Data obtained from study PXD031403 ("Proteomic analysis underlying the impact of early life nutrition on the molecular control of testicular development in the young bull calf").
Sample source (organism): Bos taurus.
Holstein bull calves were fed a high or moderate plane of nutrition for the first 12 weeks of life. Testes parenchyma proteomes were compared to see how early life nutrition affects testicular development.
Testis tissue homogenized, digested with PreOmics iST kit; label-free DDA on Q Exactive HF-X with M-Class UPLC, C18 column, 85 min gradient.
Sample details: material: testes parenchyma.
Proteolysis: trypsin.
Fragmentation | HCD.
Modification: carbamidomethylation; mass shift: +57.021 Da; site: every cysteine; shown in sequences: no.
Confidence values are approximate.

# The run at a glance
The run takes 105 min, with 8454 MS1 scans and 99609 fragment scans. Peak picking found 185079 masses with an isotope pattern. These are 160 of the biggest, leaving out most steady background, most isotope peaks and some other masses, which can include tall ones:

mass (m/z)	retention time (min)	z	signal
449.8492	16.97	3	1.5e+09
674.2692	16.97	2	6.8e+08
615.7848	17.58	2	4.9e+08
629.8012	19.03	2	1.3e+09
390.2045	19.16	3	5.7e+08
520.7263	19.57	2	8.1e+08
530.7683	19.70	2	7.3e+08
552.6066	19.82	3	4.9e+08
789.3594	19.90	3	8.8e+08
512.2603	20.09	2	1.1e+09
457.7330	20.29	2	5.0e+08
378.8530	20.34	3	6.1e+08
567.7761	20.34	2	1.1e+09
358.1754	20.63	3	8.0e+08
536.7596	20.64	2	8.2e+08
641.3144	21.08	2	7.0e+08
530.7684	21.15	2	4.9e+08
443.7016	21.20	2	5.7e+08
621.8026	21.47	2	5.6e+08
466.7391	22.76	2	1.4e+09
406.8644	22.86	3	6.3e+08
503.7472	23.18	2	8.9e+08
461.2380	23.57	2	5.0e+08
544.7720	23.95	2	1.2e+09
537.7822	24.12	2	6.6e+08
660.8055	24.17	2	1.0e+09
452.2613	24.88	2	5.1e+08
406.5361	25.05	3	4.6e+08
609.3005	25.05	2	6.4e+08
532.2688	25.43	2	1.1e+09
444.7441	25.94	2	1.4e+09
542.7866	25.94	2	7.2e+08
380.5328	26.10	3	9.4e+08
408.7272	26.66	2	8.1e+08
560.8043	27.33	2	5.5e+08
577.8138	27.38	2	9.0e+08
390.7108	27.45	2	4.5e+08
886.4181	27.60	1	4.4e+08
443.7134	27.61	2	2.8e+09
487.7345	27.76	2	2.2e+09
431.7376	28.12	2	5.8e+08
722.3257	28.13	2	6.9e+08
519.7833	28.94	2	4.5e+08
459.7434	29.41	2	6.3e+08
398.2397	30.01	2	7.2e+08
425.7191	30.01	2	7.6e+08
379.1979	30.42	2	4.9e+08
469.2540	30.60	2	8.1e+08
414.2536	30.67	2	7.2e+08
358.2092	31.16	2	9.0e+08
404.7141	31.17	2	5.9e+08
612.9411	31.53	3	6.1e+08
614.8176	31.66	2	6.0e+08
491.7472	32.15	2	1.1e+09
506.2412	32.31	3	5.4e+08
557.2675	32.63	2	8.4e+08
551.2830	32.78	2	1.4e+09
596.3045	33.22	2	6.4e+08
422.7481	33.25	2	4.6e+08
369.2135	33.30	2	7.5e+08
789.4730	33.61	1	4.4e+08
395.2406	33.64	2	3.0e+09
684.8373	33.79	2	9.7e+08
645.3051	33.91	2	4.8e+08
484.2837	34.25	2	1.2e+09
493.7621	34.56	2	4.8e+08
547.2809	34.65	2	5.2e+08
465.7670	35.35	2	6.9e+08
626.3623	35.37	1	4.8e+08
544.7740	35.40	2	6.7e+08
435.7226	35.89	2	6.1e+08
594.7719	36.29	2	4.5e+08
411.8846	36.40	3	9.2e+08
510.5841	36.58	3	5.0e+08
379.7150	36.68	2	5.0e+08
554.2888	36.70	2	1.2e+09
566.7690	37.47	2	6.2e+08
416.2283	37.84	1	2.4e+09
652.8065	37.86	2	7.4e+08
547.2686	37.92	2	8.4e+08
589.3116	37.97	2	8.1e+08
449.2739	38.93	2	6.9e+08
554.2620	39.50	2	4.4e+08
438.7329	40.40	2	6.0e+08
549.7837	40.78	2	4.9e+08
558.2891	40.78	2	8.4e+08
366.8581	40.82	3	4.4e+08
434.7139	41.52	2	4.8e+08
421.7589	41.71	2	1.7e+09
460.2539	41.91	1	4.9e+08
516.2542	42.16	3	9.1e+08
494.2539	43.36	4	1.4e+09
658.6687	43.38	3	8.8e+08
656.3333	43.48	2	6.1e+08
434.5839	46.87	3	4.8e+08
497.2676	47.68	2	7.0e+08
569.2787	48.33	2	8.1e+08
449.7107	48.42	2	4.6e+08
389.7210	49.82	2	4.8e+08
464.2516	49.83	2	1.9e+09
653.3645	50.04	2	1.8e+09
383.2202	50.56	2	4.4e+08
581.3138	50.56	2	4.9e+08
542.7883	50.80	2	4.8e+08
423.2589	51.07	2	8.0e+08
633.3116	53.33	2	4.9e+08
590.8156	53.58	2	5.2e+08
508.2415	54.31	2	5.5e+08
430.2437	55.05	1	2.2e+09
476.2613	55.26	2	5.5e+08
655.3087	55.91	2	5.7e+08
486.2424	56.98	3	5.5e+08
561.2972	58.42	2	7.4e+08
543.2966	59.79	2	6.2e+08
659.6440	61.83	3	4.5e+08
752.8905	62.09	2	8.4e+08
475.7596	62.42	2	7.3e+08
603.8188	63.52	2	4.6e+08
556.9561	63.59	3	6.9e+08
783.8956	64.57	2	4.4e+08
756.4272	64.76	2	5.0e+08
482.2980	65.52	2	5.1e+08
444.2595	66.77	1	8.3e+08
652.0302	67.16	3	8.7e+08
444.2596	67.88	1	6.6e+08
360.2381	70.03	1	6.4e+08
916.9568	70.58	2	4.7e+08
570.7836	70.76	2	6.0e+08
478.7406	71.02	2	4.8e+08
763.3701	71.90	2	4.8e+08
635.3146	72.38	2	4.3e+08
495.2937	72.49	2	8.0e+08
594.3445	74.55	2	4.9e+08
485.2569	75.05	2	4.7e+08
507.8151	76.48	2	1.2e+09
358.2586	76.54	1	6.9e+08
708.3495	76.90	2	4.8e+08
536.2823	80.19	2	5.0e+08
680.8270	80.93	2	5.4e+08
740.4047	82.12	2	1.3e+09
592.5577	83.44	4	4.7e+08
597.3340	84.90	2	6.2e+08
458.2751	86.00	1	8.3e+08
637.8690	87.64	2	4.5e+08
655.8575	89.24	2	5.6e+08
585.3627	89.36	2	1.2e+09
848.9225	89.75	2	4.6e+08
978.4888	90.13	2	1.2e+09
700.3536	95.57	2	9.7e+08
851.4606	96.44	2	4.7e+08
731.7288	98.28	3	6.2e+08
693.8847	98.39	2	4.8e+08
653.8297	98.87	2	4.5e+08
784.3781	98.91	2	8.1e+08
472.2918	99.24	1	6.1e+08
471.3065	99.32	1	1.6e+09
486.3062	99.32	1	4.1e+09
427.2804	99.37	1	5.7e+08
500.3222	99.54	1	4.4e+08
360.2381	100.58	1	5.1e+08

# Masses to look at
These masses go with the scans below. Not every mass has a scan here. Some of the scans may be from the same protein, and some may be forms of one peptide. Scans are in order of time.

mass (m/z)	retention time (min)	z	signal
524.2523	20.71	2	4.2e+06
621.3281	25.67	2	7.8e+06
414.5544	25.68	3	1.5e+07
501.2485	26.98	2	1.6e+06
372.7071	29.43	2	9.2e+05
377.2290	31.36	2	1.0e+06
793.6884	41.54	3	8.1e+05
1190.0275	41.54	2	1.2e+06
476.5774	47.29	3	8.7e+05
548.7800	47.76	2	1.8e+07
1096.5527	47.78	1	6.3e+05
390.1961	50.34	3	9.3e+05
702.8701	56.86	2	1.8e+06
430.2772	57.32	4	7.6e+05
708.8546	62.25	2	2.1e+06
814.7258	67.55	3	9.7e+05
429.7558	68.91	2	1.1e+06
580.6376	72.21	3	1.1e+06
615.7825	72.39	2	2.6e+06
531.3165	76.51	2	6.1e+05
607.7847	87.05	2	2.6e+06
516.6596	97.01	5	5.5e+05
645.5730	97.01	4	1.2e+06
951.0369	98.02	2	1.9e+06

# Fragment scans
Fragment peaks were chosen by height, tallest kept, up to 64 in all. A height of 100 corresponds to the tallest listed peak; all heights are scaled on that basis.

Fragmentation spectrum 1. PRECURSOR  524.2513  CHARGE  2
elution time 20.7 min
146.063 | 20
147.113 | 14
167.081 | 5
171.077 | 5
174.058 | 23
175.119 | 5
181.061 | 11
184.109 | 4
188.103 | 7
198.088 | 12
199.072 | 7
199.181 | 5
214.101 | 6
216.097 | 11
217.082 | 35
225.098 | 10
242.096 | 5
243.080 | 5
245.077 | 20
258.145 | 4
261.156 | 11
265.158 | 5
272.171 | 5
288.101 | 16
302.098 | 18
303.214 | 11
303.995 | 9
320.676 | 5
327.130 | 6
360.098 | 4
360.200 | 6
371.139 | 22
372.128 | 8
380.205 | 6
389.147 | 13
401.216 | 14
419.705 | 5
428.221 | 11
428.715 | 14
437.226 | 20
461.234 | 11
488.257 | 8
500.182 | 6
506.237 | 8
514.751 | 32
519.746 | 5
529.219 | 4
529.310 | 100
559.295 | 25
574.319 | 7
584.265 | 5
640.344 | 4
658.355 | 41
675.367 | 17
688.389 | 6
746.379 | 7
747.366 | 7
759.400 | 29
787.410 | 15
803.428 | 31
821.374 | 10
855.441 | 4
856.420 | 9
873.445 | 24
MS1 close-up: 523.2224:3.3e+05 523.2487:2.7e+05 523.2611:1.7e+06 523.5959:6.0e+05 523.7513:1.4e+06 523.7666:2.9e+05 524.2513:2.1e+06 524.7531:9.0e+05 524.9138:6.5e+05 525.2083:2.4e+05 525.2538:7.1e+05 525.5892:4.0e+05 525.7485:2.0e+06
Proposed sequence: DEGATLAENK, probability 99%
From: Tetratricopeptide repeat domain 33 (TTC33, A0ABI0P5Q1)
Identified fragments: {"147.113": "y1", "261.156": "y2", "461.234": "y4", "574.319": "y5", "675.367": "y6", "803.428": "y8", "245.077": "b2", "302.098": "b3", "217.082": "a2"}

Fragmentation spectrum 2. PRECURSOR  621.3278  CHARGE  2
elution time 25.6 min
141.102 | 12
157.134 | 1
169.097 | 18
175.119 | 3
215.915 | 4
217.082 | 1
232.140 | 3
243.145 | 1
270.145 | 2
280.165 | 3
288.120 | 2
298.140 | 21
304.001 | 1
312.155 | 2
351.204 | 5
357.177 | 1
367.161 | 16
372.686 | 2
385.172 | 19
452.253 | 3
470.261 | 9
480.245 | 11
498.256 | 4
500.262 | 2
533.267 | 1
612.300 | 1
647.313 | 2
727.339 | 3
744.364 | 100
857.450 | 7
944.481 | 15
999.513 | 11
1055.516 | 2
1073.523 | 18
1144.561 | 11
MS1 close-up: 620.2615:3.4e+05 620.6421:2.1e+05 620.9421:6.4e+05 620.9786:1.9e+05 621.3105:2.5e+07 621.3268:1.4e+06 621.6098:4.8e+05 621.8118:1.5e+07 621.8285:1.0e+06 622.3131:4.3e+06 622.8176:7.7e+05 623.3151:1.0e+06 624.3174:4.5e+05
Proposed sequence: GGKPEEVVVDGR, probability 90%
From: Collagen alpha-1(XIV) chain (COL14A1, E1BA17)
Identified fragments: {"175.119": "y1", "232.140": "y2", "999.513": "y9", "500.262": "y9^2", "243.145": "b3"}

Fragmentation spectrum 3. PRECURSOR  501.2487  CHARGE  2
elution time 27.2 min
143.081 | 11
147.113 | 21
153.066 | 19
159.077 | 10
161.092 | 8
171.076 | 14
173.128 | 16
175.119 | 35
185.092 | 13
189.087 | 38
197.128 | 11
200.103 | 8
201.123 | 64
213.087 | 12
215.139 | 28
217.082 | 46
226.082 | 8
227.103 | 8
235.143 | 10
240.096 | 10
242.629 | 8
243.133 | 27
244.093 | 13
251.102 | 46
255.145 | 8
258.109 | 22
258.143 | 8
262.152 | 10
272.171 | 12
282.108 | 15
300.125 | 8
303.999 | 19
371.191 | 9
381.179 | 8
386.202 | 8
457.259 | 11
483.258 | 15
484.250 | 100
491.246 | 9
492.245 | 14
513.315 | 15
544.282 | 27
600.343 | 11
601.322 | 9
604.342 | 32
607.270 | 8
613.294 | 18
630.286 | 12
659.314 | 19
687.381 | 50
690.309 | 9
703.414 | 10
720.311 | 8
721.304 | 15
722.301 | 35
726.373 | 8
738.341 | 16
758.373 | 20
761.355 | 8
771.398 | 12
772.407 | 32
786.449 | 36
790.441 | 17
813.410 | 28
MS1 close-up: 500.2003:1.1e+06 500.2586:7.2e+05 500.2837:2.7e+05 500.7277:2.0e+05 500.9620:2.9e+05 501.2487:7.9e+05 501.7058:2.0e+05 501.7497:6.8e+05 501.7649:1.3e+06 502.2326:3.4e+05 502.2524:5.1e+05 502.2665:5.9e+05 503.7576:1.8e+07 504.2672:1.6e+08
Proposed sequence: STSLEPPDR, probability 99%
From: Actin filament-associated protein 1-like 2 (AFAP1L2, Q17R10)
Identified fragments: {"175.119": "y1", "484.250": "y4", "242.629": "y4^2", "613.294": "y5", "726.373": "y6", "813.410": "y7", "189.087": "b2", "171.076": "b2-H2O", "258.109": "b3-H2O", "371.191": "b4-H2O", "161.092": "a2", "492.245": "p-H2O^2"}

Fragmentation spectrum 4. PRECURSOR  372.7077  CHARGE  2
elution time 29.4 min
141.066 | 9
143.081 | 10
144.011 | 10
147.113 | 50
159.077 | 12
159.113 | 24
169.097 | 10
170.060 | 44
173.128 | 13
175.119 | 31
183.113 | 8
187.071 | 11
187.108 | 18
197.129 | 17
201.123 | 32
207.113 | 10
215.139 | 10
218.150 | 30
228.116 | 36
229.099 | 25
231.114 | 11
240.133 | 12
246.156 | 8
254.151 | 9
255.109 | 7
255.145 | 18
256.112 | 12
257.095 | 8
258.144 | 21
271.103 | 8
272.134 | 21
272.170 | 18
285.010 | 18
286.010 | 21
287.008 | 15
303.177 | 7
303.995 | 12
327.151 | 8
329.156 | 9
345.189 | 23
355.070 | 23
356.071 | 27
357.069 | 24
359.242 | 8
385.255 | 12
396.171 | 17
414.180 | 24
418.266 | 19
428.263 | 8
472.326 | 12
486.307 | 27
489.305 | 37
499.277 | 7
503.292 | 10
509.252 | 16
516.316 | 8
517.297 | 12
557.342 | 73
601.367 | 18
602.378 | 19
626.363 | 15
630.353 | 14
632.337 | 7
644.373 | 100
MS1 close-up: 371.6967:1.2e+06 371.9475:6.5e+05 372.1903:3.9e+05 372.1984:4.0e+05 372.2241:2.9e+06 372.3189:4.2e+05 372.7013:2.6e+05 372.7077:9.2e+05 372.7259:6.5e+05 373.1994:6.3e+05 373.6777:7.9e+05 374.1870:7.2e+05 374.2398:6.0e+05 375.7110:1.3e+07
Proposed sequence: PVGCLAK, probability 95%
From: protein-tyrosine-phosphatase (PTPRR, A0AAA9SV27)
Identified fragments: {"147.113": "y1", "218.150": "y2", "197.129": "b2", "254.151": "b3", "414.180": "b4", "201.123": "y2-NH3", "396.171": "b4-H2O", "509.252": "b5-H2O"}

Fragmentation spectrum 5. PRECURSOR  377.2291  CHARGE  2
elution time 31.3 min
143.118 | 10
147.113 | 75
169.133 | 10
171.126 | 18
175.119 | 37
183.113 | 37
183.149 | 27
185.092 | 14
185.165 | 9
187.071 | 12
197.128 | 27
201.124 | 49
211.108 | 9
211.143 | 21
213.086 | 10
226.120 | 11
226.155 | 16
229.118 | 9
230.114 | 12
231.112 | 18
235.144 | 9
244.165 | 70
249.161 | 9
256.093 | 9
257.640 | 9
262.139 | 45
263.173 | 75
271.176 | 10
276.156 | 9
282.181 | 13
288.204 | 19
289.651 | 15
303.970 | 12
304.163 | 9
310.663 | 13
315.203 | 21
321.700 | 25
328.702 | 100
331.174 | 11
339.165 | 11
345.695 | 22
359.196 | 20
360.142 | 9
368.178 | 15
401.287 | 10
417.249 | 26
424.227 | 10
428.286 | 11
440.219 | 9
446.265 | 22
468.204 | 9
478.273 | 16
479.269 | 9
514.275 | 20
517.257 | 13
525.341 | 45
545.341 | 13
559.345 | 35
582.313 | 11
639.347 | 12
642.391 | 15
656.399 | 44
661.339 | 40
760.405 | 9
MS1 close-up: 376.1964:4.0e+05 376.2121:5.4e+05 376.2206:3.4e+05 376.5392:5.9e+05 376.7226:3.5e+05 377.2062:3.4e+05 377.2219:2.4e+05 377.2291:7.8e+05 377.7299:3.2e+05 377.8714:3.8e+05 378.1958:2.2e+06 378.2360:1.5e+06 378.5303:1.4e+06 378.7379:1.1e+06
Proposed sequence: EVPLAPK, probability 75%
From: RNA N(6)-adenosine-methyltransferase METTL16 (METTL16, E1BCU7), if the peptide is right
Identified fragments: {"147.113": "y1", "244.165": "y2", "315.203": "y3", "428.286": "y4", "525.341": "y5", "263.173": "y5^2", "229.118": "b2", "226.155": "y2-H2O", "211.108": "b2-H2O", "201.124": "a2", "282.181": "internal PLA"}

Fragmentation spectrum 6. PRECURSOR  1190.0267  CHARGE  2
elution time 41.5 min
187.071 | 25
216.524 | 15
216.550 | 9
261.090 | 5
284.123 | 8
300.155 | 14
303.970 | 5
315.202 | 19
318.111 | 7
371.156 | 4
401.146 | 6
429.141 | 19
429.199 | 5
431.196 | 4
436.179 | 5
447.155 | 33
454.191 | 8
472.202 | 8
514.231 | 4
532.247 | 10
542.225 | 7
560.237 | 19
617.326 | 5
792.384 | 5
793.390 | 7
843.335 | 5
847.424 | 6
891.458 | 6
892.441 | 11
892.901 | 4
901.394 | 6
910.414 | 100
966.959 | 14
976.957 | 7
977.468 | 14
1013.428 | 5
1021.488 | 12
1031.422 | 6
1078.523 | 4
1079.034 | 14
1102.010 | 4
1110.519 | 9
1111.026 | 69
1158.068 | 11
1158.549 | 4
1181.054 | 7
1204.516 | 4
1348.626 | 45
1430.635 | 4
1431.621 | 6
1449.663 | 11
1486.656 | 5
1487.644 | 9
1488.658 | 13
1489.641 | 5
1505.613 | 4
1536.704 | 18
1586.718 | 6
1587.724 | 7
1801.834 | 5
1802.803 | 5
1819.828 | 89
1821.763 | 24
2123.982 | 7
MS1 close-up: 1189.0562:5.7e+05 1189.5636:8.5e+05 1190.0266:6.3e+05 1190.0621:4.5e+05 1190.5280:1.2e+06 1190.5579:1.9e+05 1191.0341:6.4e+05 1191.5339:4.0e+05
Proposed sequence: EMGEIPGESTPTESSTESSQPAK, probability 99%
From: Chloride channel CLIC-like protein 1 (CLCC1, Q1LZF8)
Identified fragments: {"315.202": "y3", "617.326": "y6", "847.424": "y8", "1021.488": "y10", "1348.626": "y13", "1449.663": "y14", "1536.704": "y15", "1819.828": "y18", "910.414": "y18^2", "966.959": "y19^2", "261.090": "b2", "318.111": "b3", "447.155": "b4", "560.237": "b5", "1031.422": "b10", "1801.834": "y18-H2O", "1802.803": "y18-NH3", "901.394": "y18-H2O^2", "429.141": "b4-H2O", "542.225": "b5-H2O", "1013.428": "b10-H2O", "532.247": "a5", "187.071": "internal GE", "284.123": "internal PGE", "300.155": "internal GEI", "371.156": "internal PGES", "429.199": "internal TPTE", "431.196": "internal MGEI", "472.202": "internal PGEST"}

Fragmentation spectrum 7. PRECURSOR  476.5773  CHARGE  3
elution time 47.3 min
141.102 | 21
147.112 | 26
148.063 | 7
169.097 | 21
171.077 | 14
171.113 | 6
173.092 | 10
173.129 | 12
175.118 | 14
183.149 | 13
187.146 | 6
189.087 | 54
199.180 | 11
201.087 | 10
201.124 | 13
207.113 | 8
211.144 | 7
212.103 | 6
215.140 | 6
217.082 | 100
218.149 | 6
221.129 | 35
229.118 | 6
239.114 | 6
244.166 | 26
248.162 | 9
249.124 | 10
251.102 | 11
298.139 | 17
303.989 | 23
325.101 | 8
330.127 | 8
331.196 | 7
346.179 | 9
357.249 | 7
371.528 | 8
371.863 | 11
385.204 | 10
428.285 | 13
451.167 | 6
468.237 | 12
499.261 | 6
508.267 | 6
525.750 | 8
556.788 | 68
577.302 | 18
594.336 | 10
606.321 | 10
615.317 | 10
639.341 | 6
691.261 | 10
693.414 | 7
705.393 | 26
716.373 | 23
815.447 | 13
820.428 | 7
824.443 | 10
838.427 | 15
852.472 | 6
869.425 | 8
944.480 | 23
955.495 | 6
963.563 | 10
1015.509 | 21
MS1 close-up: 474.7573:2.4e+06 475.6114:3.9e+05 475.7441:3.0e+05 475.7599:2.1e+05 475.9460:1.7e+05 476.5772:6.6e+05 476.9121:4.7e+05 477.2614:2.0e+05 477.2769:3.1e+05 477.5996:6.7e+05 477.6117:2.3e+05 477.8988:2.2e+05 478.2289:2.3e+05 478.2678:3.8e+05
Proposed sequence: SEVPAEVTHFSPK, probability 99%
From: Tetratricopeptide repeat domain 33 (TTC33, A0ABI0P5Q1)
Identified fragments: {"147.112": "y1", "244.166": "y2", "331.196": "y3", "615.317": "y5", "716.373": "y6", "815.447": "y7", "944.480": "y8", "1015.509": "y9", "508.267": "y9^2", "556.788": "y10^2", "371.528": "y10^3", "606.321": "y11^2", "217.082": "b2", "499.261": "y9-H2O^2", "298.139": "b3-H2O", "189.087": "a2", "141.102": "internal PA-CO", "169.097": "internal PA", "173.092": "internal AE-CO", "173.129": "internal VT-CO", "201.087": "internal AE", "201.124": "internal VT", "229.118": "internal EV", "239.114": "internal TH"}

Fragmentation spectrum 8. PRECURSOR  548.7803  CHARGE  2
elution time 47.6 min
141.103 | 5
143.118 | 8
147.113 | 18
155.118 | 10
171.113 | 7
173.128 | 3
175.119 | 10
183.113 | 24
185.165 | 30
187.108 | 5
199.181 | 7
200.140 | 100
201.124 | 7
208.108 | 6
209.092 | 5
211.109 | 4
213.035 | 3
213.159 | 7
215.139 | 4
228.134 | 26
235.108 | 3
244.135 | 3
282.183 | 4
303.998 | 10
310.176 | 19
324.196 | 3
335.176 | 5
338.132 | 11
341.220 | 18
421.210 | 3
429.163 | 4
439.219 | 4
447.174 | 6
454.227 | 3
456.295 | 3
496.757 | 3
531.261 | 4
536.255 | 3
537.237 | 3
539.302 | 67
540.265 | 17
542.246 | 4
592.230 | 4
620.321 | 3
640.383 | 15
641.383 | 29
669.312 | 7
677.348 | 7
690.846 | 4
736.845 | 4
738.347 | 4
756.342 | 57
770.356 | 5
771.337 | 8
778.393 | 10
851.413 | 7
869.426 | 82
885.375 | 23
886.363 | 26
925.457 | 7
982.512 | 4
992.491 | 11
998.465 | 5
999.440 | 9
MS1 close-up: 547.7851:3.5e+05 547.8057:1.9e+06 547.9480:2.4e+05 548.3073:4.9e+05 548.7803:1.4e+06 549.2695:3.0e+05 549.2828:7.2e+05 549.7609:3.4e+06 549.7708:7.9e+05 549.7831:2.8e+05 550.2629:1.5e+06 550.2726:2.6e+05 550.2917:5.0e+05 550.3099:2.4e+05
Proposed sequence: NLLSETEYK, probability 99%
From: Collagen alpha-1(XIV) chain (COL14A1, E1BA17)
Identified fragments: {"147.113": "y1", "310.176": "y2", "439.219": "y3", "540.265": "y4", "669.312": "y5", "756.342": "y6", "869.426": "y7", "982.512": "y8", "228.134": "b2", "341.220": "b3", "421.210": "y3-H2O", "851.413": "y7-H2O", "211.109": "b2-NH3", "324.196": "b3-NH3", "770.356": "b7-NH3", "200.140": "a2", "173.128": "internal LS-CO", "183.113": "internal LS-H2O", "201.124": "internal LS", "447.174": "internal SETE"}

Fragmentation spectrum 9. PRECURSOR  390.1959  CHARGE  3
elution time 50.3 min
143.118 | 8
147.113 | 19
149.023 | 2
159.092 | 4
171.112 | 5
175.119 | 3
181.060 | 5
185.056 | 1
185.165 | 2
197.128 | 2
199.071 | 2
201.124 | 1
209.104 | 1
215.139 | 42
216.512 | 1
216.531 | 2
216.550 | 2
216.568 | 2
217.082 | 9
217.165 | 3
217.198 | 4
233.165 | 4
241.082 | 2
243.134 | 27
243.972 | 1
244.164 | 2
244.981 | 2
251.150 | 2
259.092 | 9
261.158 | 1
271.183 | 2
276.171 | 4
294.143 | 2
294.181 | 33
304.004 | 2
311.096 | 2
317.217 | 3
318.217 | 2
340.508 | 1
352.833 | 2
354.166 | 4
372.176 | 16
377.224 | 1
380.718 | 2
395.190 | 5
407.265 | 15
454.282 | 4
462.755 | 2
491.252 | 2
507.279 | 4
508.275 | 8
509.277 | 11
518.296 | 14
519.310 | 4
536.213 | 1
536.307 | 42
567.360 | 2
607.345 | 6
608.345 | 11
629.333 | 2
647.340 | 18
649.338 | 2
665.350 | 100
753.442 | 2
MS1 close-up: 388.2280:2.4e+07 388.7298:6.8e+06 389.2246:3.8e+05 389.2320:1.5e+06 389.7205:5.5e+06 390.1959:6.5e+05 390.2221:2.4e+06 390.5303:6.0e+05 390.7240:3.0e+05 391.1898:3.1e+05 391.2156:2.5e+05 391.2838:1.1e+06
Proposed sequence: DEGNWLHAVK, probability 90%
From: Tetratricopeptide repeat domain 33 (TTC33, A0ABI0P5Q1)
Identified fragments: {"147.113": "y1", "317.217": "y3", "454.282": "y4", "567.360": "y5", "753.442": "y6", "377.224": "y6^2", "462.755": "y8^2", "217.082": "a2", "159.092": "imm W"}

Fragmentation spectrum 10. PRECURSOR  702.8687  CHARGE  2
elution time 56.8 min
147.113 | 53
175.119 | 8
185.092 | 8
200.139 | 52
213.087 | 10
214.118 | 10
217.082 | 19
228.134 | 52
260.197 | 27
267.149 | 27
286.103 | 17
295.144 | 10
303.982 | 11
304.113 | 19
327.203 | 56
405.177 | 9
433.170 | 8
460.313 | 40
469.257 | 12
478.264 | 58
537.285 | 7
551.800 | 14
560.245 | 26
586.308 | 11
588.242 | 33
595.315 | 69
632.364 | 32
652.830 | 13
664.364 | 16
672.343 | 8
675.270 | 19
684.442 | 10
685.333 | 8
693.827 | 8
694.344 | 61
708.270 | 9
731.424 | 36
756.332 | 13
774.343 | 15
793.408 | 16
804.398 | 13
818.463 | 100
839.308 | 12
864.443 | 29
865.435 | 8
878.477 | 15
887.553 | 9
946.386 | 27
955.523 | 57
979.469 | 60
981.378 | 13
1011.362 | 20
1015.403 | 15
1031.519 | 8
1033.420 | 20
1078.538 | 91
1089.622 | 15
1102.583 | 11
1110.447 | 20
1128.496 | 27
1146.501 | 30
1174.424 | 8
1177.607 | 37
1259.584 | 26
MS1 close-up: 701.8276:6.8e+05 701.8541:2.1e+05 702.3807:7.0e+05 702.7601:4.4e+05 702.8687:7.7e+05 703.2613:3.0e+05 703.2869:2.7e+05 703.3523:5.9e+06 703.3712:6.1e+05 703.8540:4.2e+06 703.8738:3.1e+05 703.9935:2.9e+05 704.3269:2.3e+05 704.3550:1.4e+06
Proposed sequence: NLVVDAETTSSLR, probability 99%
From: Collagen alpha-1(XIV) chain (COL14A1, E1BA17)
Identified fragments: {"175.119": "y1", "664.364": "y6", "793.408": "y7", "864.443": "y8", "979.469": "y9", "1078.538": "y10", "1177.607": "y11", "228.134": "b2", "327.203": "b3", "200.139": "a2"}
Probably mixed in: TDSFHSVGDSLLK, 2+, precursor 703.35. Ions: y1 147.113, b2 217.082, y2 260.197, b3 304.113, y4 460.313, b5 588.242, y6 632.364, b6 675.270, b7 774.343, y8 818.463, b9 946.386, y9 955.523, b10 1033.420, y10 1102.583, b11 1146.501, b12 1259.584

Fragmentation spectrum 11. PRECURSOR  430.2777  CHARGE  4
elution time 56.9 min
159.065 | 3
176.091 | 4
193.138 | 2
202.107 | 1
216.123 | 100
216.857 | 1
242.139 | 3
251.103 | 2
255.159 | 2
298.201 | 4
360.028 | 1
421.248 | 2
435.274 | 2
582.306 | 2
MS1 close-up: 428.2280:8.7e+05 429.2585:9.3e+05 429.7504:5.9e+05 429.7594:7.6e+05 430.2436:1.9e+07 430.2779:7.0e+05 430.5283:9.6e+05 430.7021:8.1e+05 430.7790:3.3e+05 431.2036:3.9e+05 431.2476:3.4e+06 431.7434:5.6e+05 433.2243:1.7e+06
Proposed sequence: not identified

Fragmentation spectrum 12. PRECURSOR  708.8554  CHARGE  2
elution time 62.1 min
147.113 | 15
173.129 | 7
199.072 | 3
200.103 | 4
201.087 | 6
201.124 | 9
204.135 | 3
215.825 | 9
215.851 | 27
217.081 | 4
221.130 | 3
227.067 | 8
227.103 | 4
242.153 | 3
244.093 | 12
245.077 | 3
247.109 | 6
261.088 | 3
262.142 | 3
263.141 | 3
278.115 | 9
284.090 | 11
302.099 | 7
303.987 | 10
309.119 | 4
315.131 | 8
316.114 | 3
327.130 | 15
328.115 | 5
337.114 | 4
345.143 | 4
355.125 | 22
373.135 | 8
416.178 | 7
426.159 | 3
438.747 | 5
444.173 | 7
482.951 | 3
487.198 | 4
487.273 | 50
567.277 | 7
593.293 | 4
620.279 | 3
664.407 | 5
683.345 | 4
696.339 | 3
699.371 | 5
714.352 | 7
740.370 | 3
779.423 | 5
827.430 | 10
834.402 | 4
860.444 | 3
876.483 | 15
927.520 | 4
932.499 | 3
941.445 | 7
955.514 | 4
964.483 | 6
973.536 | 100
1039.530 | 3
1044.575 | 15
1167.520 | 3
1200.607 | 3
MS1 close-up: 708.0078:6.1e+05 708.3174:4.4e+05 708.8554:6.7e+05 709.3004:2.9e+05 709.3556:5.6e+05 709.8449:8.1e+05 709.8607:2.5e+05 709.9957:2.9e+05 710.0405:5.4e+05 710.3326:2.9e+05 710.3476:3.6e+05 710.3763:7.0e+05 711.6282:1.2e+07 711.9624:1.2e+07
Proposed sequence: EDGAAPPDASVFIK, probability 99%
From: Tetratricopeptide repeat domain 33 (TTC33, A0ABI0P5Q1)
Identified fragments: {"147.113": "y1", "664.407": "y6", "876.483": "y8", "438.747": "y8^2", "973.536": "y9", "487.273": "y9^2", "1044.575": "y10", "245.077": "b2", "302.099": "b3", "373.135": "b4", "444.173": "b5", "227.067": "b2-H2O", "284.090": "b3-H2O", "355.125": "b4-H2O", "426.159": "b5-H2O", "217.081": "a2", "345.143": "a4", "416.178": "a5", "200.103": "internal GAA", "244.093": "internal DGA", "315.131": "internal DGAA", "567.277": "internal PPDASV"}

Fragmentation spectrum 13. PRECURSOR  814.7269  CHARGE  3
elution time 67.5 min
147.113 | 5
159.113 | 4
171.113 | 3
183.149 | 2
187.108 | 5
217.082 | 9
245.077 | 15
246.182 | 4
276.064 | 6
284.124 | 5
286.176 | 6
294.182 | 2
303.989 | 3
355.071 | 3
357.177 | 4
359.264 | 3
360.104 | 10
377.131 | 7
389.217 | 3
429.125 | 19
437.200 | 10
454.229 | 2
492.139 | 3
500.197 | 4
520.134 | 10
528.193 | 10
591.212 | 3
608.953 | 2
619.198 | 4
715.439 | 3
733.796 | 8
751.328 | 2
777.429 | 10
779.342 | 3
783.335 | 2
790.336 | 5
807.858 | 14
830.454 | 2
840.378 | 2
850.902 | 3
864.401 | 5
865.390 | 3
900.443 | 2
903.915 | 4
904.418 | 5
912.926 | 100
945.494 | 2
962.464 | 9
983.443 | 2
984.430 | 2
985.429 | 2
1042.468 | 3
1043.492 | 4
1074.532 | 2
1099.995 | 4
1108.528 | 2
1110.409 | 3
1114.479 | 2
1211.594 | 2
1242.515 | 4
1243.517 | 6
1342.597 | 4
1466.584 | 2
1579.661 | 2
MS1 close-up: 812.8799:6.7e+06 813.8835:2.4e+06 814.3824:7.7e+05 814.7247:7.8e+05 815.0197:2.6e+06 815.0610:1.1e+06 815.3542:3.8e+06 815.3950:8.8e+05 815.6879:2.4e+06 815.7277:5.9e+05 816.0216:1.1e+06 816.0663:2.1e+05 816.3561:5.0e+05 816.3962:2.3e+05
Proposed sequence: IGADGTQVAM(+15.99)VQFTDDPRTEFK, probability 90%
From: Collagen alpha-1(XIV) chain (COL14A1, E1BA17)
Identified fragments: {"147.113": "y1", "294.182": "y2", "777.429": "y6", "389.217": "y6^2", "1108.528": "y9", "850.902": "y14^2", "900.443": "y15^2", "1043.492": "y18^2", "171.113": "b2", "357.177": "b4"}
Probably mixed in: DEDCVPLGGECHEDDINELVK, 3+, precursor 815.02. Ions: b2 245.077, y2 246.182, y3 359.264, b3 360.104, b4 520.134, y6 715.439, y8 945.494, y9 1074.532, y10 1211.594

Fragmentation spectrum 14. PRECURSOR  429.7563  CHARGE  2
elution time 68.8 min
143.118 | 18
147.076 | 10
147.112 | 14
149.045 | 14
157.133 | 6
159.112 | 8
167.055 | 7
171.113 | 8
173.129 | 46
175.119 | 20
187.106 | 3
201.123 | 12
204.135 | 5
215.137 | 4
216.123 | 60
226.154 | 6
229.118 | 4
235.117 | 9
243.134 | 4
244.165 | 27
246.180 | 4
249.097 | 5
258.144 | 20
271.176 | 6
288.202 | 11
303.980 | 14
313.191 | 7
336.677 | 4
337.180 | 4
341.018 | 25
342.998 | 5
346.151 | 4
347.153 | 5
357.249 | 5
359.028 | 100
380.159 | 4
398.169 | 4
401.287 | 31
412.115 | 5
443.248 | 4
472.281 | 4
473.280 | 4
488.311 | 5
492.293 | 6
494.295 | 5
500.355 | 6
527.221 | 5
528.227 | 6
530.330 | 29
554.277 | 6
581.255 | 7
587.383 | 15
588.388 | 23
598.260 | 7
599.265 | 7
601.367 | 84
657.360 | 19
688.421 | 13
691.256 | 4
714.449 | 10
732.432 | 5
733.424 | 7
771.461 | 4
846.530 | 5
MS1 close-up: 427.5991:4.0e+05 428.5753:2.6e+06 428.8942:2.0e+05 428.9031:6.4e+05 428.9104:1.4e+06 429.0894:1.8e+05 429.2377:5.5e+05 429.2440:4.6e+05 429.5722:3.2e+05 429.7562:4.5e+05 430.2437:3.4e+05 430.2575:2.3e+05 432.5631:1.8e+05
Proposed sequence: SGLAELLR, probability 99%
From: Actin filament-associated protein 1-like 2 (AFAP1L2, Q17R10)
Identified fragments: {"175.119": "y1", "288.202": "y2", "401.287": "y3", "530.330": "y4", "601.367": "y5", "714.449": "y6", "258.144": "b3", "271.176": "y2-NH3"}

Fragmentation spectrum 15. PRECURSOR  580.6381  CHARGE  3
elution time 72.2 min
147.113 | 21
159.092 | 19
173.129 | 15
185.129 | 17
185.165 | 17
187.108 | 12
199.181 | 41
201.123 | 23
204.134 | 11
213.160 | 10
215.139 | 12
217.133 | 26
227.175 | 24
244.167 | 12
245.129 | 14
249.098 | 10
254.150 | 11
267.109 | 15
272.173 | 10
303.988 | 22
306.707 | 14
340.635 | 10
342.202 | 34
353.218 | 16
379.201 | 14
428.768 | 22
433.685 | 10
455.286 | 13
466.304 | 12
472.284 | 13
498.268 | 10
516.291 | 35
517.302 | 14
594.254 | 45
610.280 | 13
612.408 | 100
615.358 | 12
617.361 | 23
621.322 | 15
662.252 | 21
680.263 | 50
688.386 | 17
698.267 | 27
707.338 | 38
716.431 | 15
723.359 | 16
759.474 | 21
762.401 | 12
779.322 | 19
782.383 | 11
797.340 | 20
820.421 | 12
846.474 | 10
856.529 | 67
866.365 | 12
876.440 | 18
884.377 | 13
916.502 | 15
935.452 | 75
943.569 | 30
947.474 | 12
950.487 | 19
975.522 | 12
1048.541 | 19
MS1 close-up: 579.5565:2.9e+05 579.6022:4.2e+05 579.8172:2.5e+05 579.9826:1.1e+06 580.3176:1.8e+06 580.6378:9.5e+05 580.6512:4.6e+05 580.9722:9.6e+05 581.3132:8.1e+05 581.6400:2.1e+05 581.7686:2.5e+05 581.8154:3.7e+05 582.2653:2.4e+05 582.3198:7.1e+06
Proposed sequence: EHGGETSVSPFPGVVLK, probability 90%
From: FYN-binding protein 1 (FYB1, A0AAA9SAB5)
Identified fragments: {"147.113": "y1", "612.408": "y6", "306.707": "y6^2", "759.474": "y7", "856.529": "y8", "428.768": "y8^2", "943.569": "y9", "472.284": "y9^2", "267.109": "b2", "698.267": "b7", "797.340": "b8", "884.377": "b9", "249.098": "b2-H2O", "680.263": "b7-H2O", "340.635": "b7-H2O^2", "866.365": "b9-H2O", "433.685": "b9-H2O^2", "254.150": "internal PGV", "353.218": "internal PGVV", "466.304": "internal PGVVL", "498.268": "internal PFPGV"}

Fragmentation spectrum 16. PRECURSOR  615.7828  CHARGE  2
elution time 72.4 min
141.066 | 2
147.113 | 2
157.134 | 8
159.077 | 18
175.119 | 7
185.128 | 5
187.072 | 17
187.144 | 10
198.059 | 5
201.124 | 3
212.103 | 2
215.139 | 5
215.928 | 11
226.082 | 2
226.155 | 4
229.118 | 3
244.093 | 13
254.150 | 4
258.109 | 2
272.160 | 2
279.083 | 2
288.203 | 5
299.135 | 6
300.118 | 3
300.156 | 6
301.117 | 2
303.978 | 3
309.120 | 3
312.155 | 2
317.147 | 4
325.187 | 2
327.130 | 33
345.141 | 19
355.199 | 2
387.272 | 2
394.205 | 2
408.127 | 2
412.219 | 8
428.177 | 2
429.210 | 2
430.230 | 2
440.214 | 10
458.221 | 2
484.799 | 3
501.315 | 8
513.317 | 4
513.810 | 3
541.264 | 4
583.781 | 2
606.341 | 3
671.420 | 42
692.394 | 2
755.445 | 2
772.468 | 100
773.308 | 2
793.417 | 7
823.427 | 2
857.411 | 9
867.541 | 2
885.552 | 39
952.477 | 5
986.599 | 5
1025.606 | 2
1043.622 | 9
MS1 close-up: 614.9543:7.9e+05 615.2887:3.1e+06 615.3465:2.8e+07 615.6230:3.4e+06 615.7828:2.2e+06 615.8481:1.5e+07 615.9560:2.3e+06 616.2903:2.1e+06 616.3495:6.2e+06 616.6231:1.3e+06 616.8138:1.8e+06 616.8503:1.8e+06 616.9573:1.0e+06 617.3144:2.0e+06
Proposed sequence: M(+15.99)MEMFGLVEK, probability 65% or MM(+15.99)EMFGLVEK, probability 25%
Positional isomers that this scan does not fully resolve.
From: Collagen alpha-1(XIV) chain (COL14A1, E1BA17)
Identified fragments, assuming the first: {"147.113": "y1", "692.394": "y6", "823.427": "y7", "412.219": "y7^2", "952.477": "y8", "279.083": "b2", "408.127": "b3", "583.781": "p-CH4SO^2"}
Probably mixed in: DAGTITGLNVLR, 2+, precursor 615.35. Ions: y1 175.119, b2 187.072, b3 244.093, y2 288.203, b4 345.141, y3 387.272, b5 458.221, y4 501.315, y6 671.420, y7 772.468, y8 885.552, y9 986.599, y10 1043.622

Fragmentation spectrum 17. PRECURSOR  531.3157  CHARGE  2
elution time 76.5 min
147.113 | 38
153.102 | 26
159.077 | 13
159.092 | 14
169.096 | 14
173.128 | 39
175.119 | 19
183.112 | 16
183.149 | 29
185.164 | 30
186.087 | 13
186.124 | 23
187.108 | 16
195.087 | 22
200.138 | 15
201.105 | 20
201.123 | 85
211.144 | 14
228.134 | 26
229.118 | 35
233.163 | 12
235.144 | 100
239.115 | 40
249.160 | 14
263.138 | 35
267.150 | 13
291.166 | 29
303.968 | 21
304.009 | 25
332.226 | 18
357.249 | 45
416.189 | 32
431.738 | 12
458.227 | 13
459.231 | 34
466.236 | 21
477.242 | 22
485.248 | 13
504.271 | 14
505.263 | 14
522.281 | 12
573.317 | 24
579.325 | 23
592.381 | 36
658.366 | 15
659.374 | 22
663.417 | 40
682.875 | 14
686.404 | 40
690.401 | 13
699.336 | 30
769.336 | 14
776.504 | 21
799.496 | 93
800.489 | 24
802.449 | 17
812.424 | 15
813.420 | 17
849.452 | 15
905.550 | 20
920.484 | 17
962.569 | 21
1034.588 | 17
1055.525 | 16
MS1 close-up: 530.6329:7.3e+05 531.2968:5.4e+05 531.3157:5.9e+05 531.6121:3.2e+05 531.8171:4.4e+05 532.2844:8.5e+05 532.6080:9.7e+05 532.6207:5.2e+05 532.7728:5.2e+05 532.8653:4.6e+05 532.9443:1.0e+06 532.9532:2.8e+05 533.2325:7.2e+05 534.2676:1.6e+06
Proposed sequence: VYLDLTPIK, probability 99%
From: Actin filament-associated protein 1-like 2 (AFAP1L2, Q17R10)
Identified fragments: {"147.113": "y1", "357.249": "y3", "686.404": "y6", "799.496": "y7", "962.569": "y8", "263.138": "b2", "802.449": "b7", "235.144": "a2", "505.263": "internal YLDL"}

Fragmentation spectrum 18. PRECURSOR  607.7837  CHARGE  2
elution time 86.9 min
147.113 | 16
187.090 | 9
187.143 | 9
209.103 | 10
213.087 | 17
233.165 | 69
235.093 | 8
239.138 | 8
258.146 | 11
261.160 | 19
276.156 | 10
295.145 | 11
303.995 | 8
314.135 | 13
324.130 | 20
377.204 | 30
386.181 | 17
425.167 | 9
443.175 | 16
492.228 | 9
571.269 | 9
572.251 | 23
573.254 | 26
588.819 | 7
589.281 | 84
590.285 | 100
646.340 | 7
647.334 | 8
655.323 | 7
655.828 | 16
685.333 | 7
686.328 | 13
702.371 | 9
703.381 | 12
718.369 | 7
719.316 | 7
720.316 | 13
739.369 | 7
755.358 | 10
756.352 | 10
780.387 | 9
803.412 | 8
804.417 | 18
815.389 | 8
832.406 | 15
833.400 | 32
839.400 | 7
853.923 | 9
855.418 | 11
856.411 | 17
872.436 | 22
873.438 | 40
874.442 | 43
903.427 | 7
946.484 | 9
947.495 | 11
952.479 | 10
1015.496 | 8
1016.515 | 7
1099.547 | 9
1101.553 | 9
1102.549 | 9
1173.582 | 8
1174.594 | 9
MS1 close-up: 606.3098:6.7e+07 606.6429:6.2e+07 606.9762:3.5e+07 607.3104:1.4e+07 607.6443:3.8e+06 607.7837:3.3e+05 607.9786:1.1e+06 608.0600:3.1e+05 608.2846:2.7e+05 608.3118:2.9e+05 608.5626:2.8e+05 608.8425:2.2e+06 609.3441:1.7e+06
Proposed sequence: MMEMFGLVEK, probability 90%
From: Collagen alpha-1(XIV) chain (COL14A1, E1BA17)
Identified fragments: {"147.113": "y1", "276.156": "y2", "952.479": "y8", "258.146": "y2-H2O", "235.093": "a2"}

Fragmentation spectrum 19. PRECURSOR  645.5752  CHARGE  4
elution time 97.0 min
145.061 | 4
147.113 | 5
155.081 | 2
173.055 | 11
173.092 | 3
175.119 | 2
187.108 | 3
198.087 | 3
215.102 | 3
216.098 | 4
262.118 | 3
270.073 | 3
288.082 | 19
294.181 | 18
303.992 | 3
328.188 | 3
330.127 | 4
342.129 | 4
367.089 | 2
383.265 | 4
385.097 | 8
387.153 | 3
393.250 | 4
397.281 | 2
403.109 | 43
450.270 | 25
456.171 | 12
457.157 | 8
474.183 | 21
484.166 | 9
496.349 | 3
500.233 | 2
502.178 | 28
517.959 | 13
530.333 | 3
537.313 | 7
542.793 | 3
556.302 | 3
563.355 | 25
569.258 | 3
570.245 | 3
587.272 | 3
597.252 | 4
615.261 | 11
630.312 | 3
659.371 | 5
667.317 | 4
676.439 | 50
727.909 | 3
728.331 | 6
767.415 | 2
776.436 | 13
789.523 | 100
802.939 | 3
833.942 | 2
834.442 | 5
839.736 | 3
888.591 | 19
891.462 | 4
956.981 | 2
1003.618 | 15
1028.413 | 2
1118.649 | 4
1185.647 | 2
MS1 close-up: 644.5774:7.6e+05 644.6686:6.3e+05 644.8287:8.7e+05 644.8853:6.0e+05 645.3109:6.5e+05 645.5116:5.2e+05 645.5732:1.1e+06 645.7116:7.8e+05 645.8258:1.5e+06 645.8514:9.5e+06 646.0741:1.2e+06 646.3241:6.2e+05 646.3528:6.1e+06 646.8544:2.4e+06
Proposed sequence: TNHSNIMDDPFIREHIEELLR, probability 90%
From: COP9 signalosome complex subunit 2 (COPS2, G3X736)
Identified fragments: {"175.119": "y1", "530.333": "y4", "659.371": "y5", "727.909": "y11^2", "776.436": "y12^2", "517.959": "y12^3", "833.942": "y13^2", "556.302": "y13^3", "891.462": "y14^2", "956.981": "y15^2", "216.098": "b2", "667.317": "b6", "1028.413": "b9", "198.087": "b2-H2O"}
Probably mixed in: DGDDVIIIGVFK, 2+, precursor 645.85. Ions: y1 147.113, b2 173.055, b3 288.082, y2 294.181, y3 393.250, b4 403.109, y4 450.270, b5 502.178, y5 563.355, b6 615.261, y6 676.439, y7 789.523, y8 888.591, y9 1003.618, y10 1118.649

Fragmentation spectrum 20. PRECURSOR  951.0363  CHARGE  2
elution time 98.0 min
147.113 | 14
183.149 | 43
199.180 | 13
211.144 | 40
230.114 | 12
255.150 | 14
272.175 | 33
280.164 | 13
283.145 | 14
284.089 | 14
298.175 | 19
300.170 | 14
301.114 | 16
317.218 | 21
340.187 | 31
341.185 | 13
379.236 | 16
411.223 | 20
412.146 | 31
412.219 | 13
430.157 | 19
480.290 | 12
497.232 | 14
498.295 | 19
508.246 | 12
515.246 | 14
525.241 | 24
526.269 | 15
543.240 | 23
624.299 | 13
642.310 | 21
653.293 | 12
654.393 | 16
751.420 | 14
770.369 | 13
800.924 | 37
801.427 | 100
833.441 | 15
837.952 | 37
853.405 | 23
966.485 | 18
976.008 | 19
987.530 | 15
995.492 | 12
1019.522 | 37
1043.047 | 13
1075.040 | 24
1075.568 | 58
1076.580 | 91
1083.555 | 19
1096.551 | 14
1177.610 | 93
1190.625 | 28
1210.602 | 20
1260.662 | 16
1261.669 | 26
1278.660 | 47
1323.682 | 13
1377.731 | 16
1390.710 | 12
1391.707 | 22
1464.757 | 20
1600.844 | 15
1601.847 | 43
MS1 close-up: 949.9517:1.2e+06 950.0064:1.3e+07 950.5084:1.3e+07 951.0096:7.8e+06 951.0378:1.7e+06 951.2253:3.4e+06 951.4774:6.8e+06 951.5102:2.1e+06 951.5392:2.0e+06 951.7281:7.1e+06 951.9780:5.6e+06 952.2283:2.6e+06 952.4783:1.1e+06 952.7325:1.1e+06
Proposed sequence: LLPLSVTPEAFSGTVIEK, probability 90%
From: Unconventional prefoldin RPB5 interactor (URI1, Q3B7M7)
Identified fragments: {"147.113": "y1", "1177.610": "y11", "1278.660": "y12", "1377.731": "y13", "1464.757": "y14", "837.952": "y16^2", "199.180": "a2"}
Probably mixed in: EGDQIVGATIYFDNLQSGEVTQLLNTM(+15.99)GHHTVGLK, 4+, precursor 951.23. Ions: y3 317.218, b4 430.157, b5 543.240, b6 642.310, y6 654.393, b8 770.369, y10 1096.551, y11 1210.602, y12 1323.682

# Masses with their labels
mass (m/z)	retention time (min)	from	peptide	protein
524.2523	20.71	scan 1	DEGATLAENK	TTC33
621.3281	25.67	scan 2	GGKPEEVVVDGR	COL14A1
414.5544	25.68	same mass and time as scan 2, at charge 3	GGKPEEVVVDGR	COL14A1
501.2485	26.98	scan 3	STSLEPPDR	AFAP1L2
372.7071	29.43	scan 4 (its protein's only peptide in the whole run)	PVGCLAK	PTPRR (rests on one peptide)
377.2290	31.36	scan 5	EVPLAPK (uncertain)	METTL16, if the peptide is right
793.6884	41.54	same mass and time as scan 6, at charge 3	EMGEIPGESTPTESSTESSQPAK	CLCC1
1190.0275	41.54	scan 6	EMGEIPGESTPTESSTESSQPAK	CLCC1
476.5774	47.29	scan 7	SEVPAEVTHFSPK	TTC33
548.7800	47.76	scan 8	NLLSETEYK	COL14A1
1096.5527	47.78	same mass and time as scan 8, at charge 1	NLLSETEYK	COL14A1
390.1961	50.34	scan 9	DEGNWLHAVK	TTC33
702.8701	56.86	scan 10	NLVVDAETTSSLR	COL14A1
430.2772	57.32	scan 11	unassigned	-
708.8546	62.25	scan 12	EDGAAPPDASVFIK	TTC33
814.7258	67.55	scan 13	IGADGTQVAM(+15.99)VQFTDDPRTEFK	COL14A1
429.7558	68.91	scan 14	SGLAELLR	AFAP1L2
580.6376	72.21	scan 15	EHGGETSVSPFPGVVLK	FYB1
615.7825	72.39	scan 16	M(+15.99)MEMFGLVEK (site uncertain)	COL14A1
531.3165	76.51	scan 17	VYLDLTPIK	AFAP1L2
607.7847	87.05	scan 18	MMEMFGLVEK	COL14A1
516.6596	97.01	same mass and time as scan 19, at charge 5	TNHSNIMDDPFIREHIEELLR	COPS2
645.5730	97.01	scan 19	TNHSNIMDDPFIREHIEELLR	COPS2
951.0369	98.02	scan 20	LLPLSVTPEAFSGTVIEK	URI1

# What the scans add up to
- Scans 1, 7, 9 and 12: 4 peptides of Tetratricopeptide repeat domain 33 (TTC33, A0ABI0P5Q1). These scans cover residues 36-45, 64-73, 187-199 and 247-260 of its 262 residues.
- Scans 2, 8, 10, 13, 16 and 18: 5 peptides of Collagen alpha-1(XIV) chain (COL14A1, E1BA17). These scans cover residues 400-411, 749-761, 806-814, 1074-1095 and 1241-1250 of its 1789 residues.
- Scans 3, 14 and 17: 3 peptides of Actin filament-associated protein 1-like 2 (AFAP1L2, Q17R10). These scans cover residues 35-42, 344-352 and 536-544 of its 817 residues.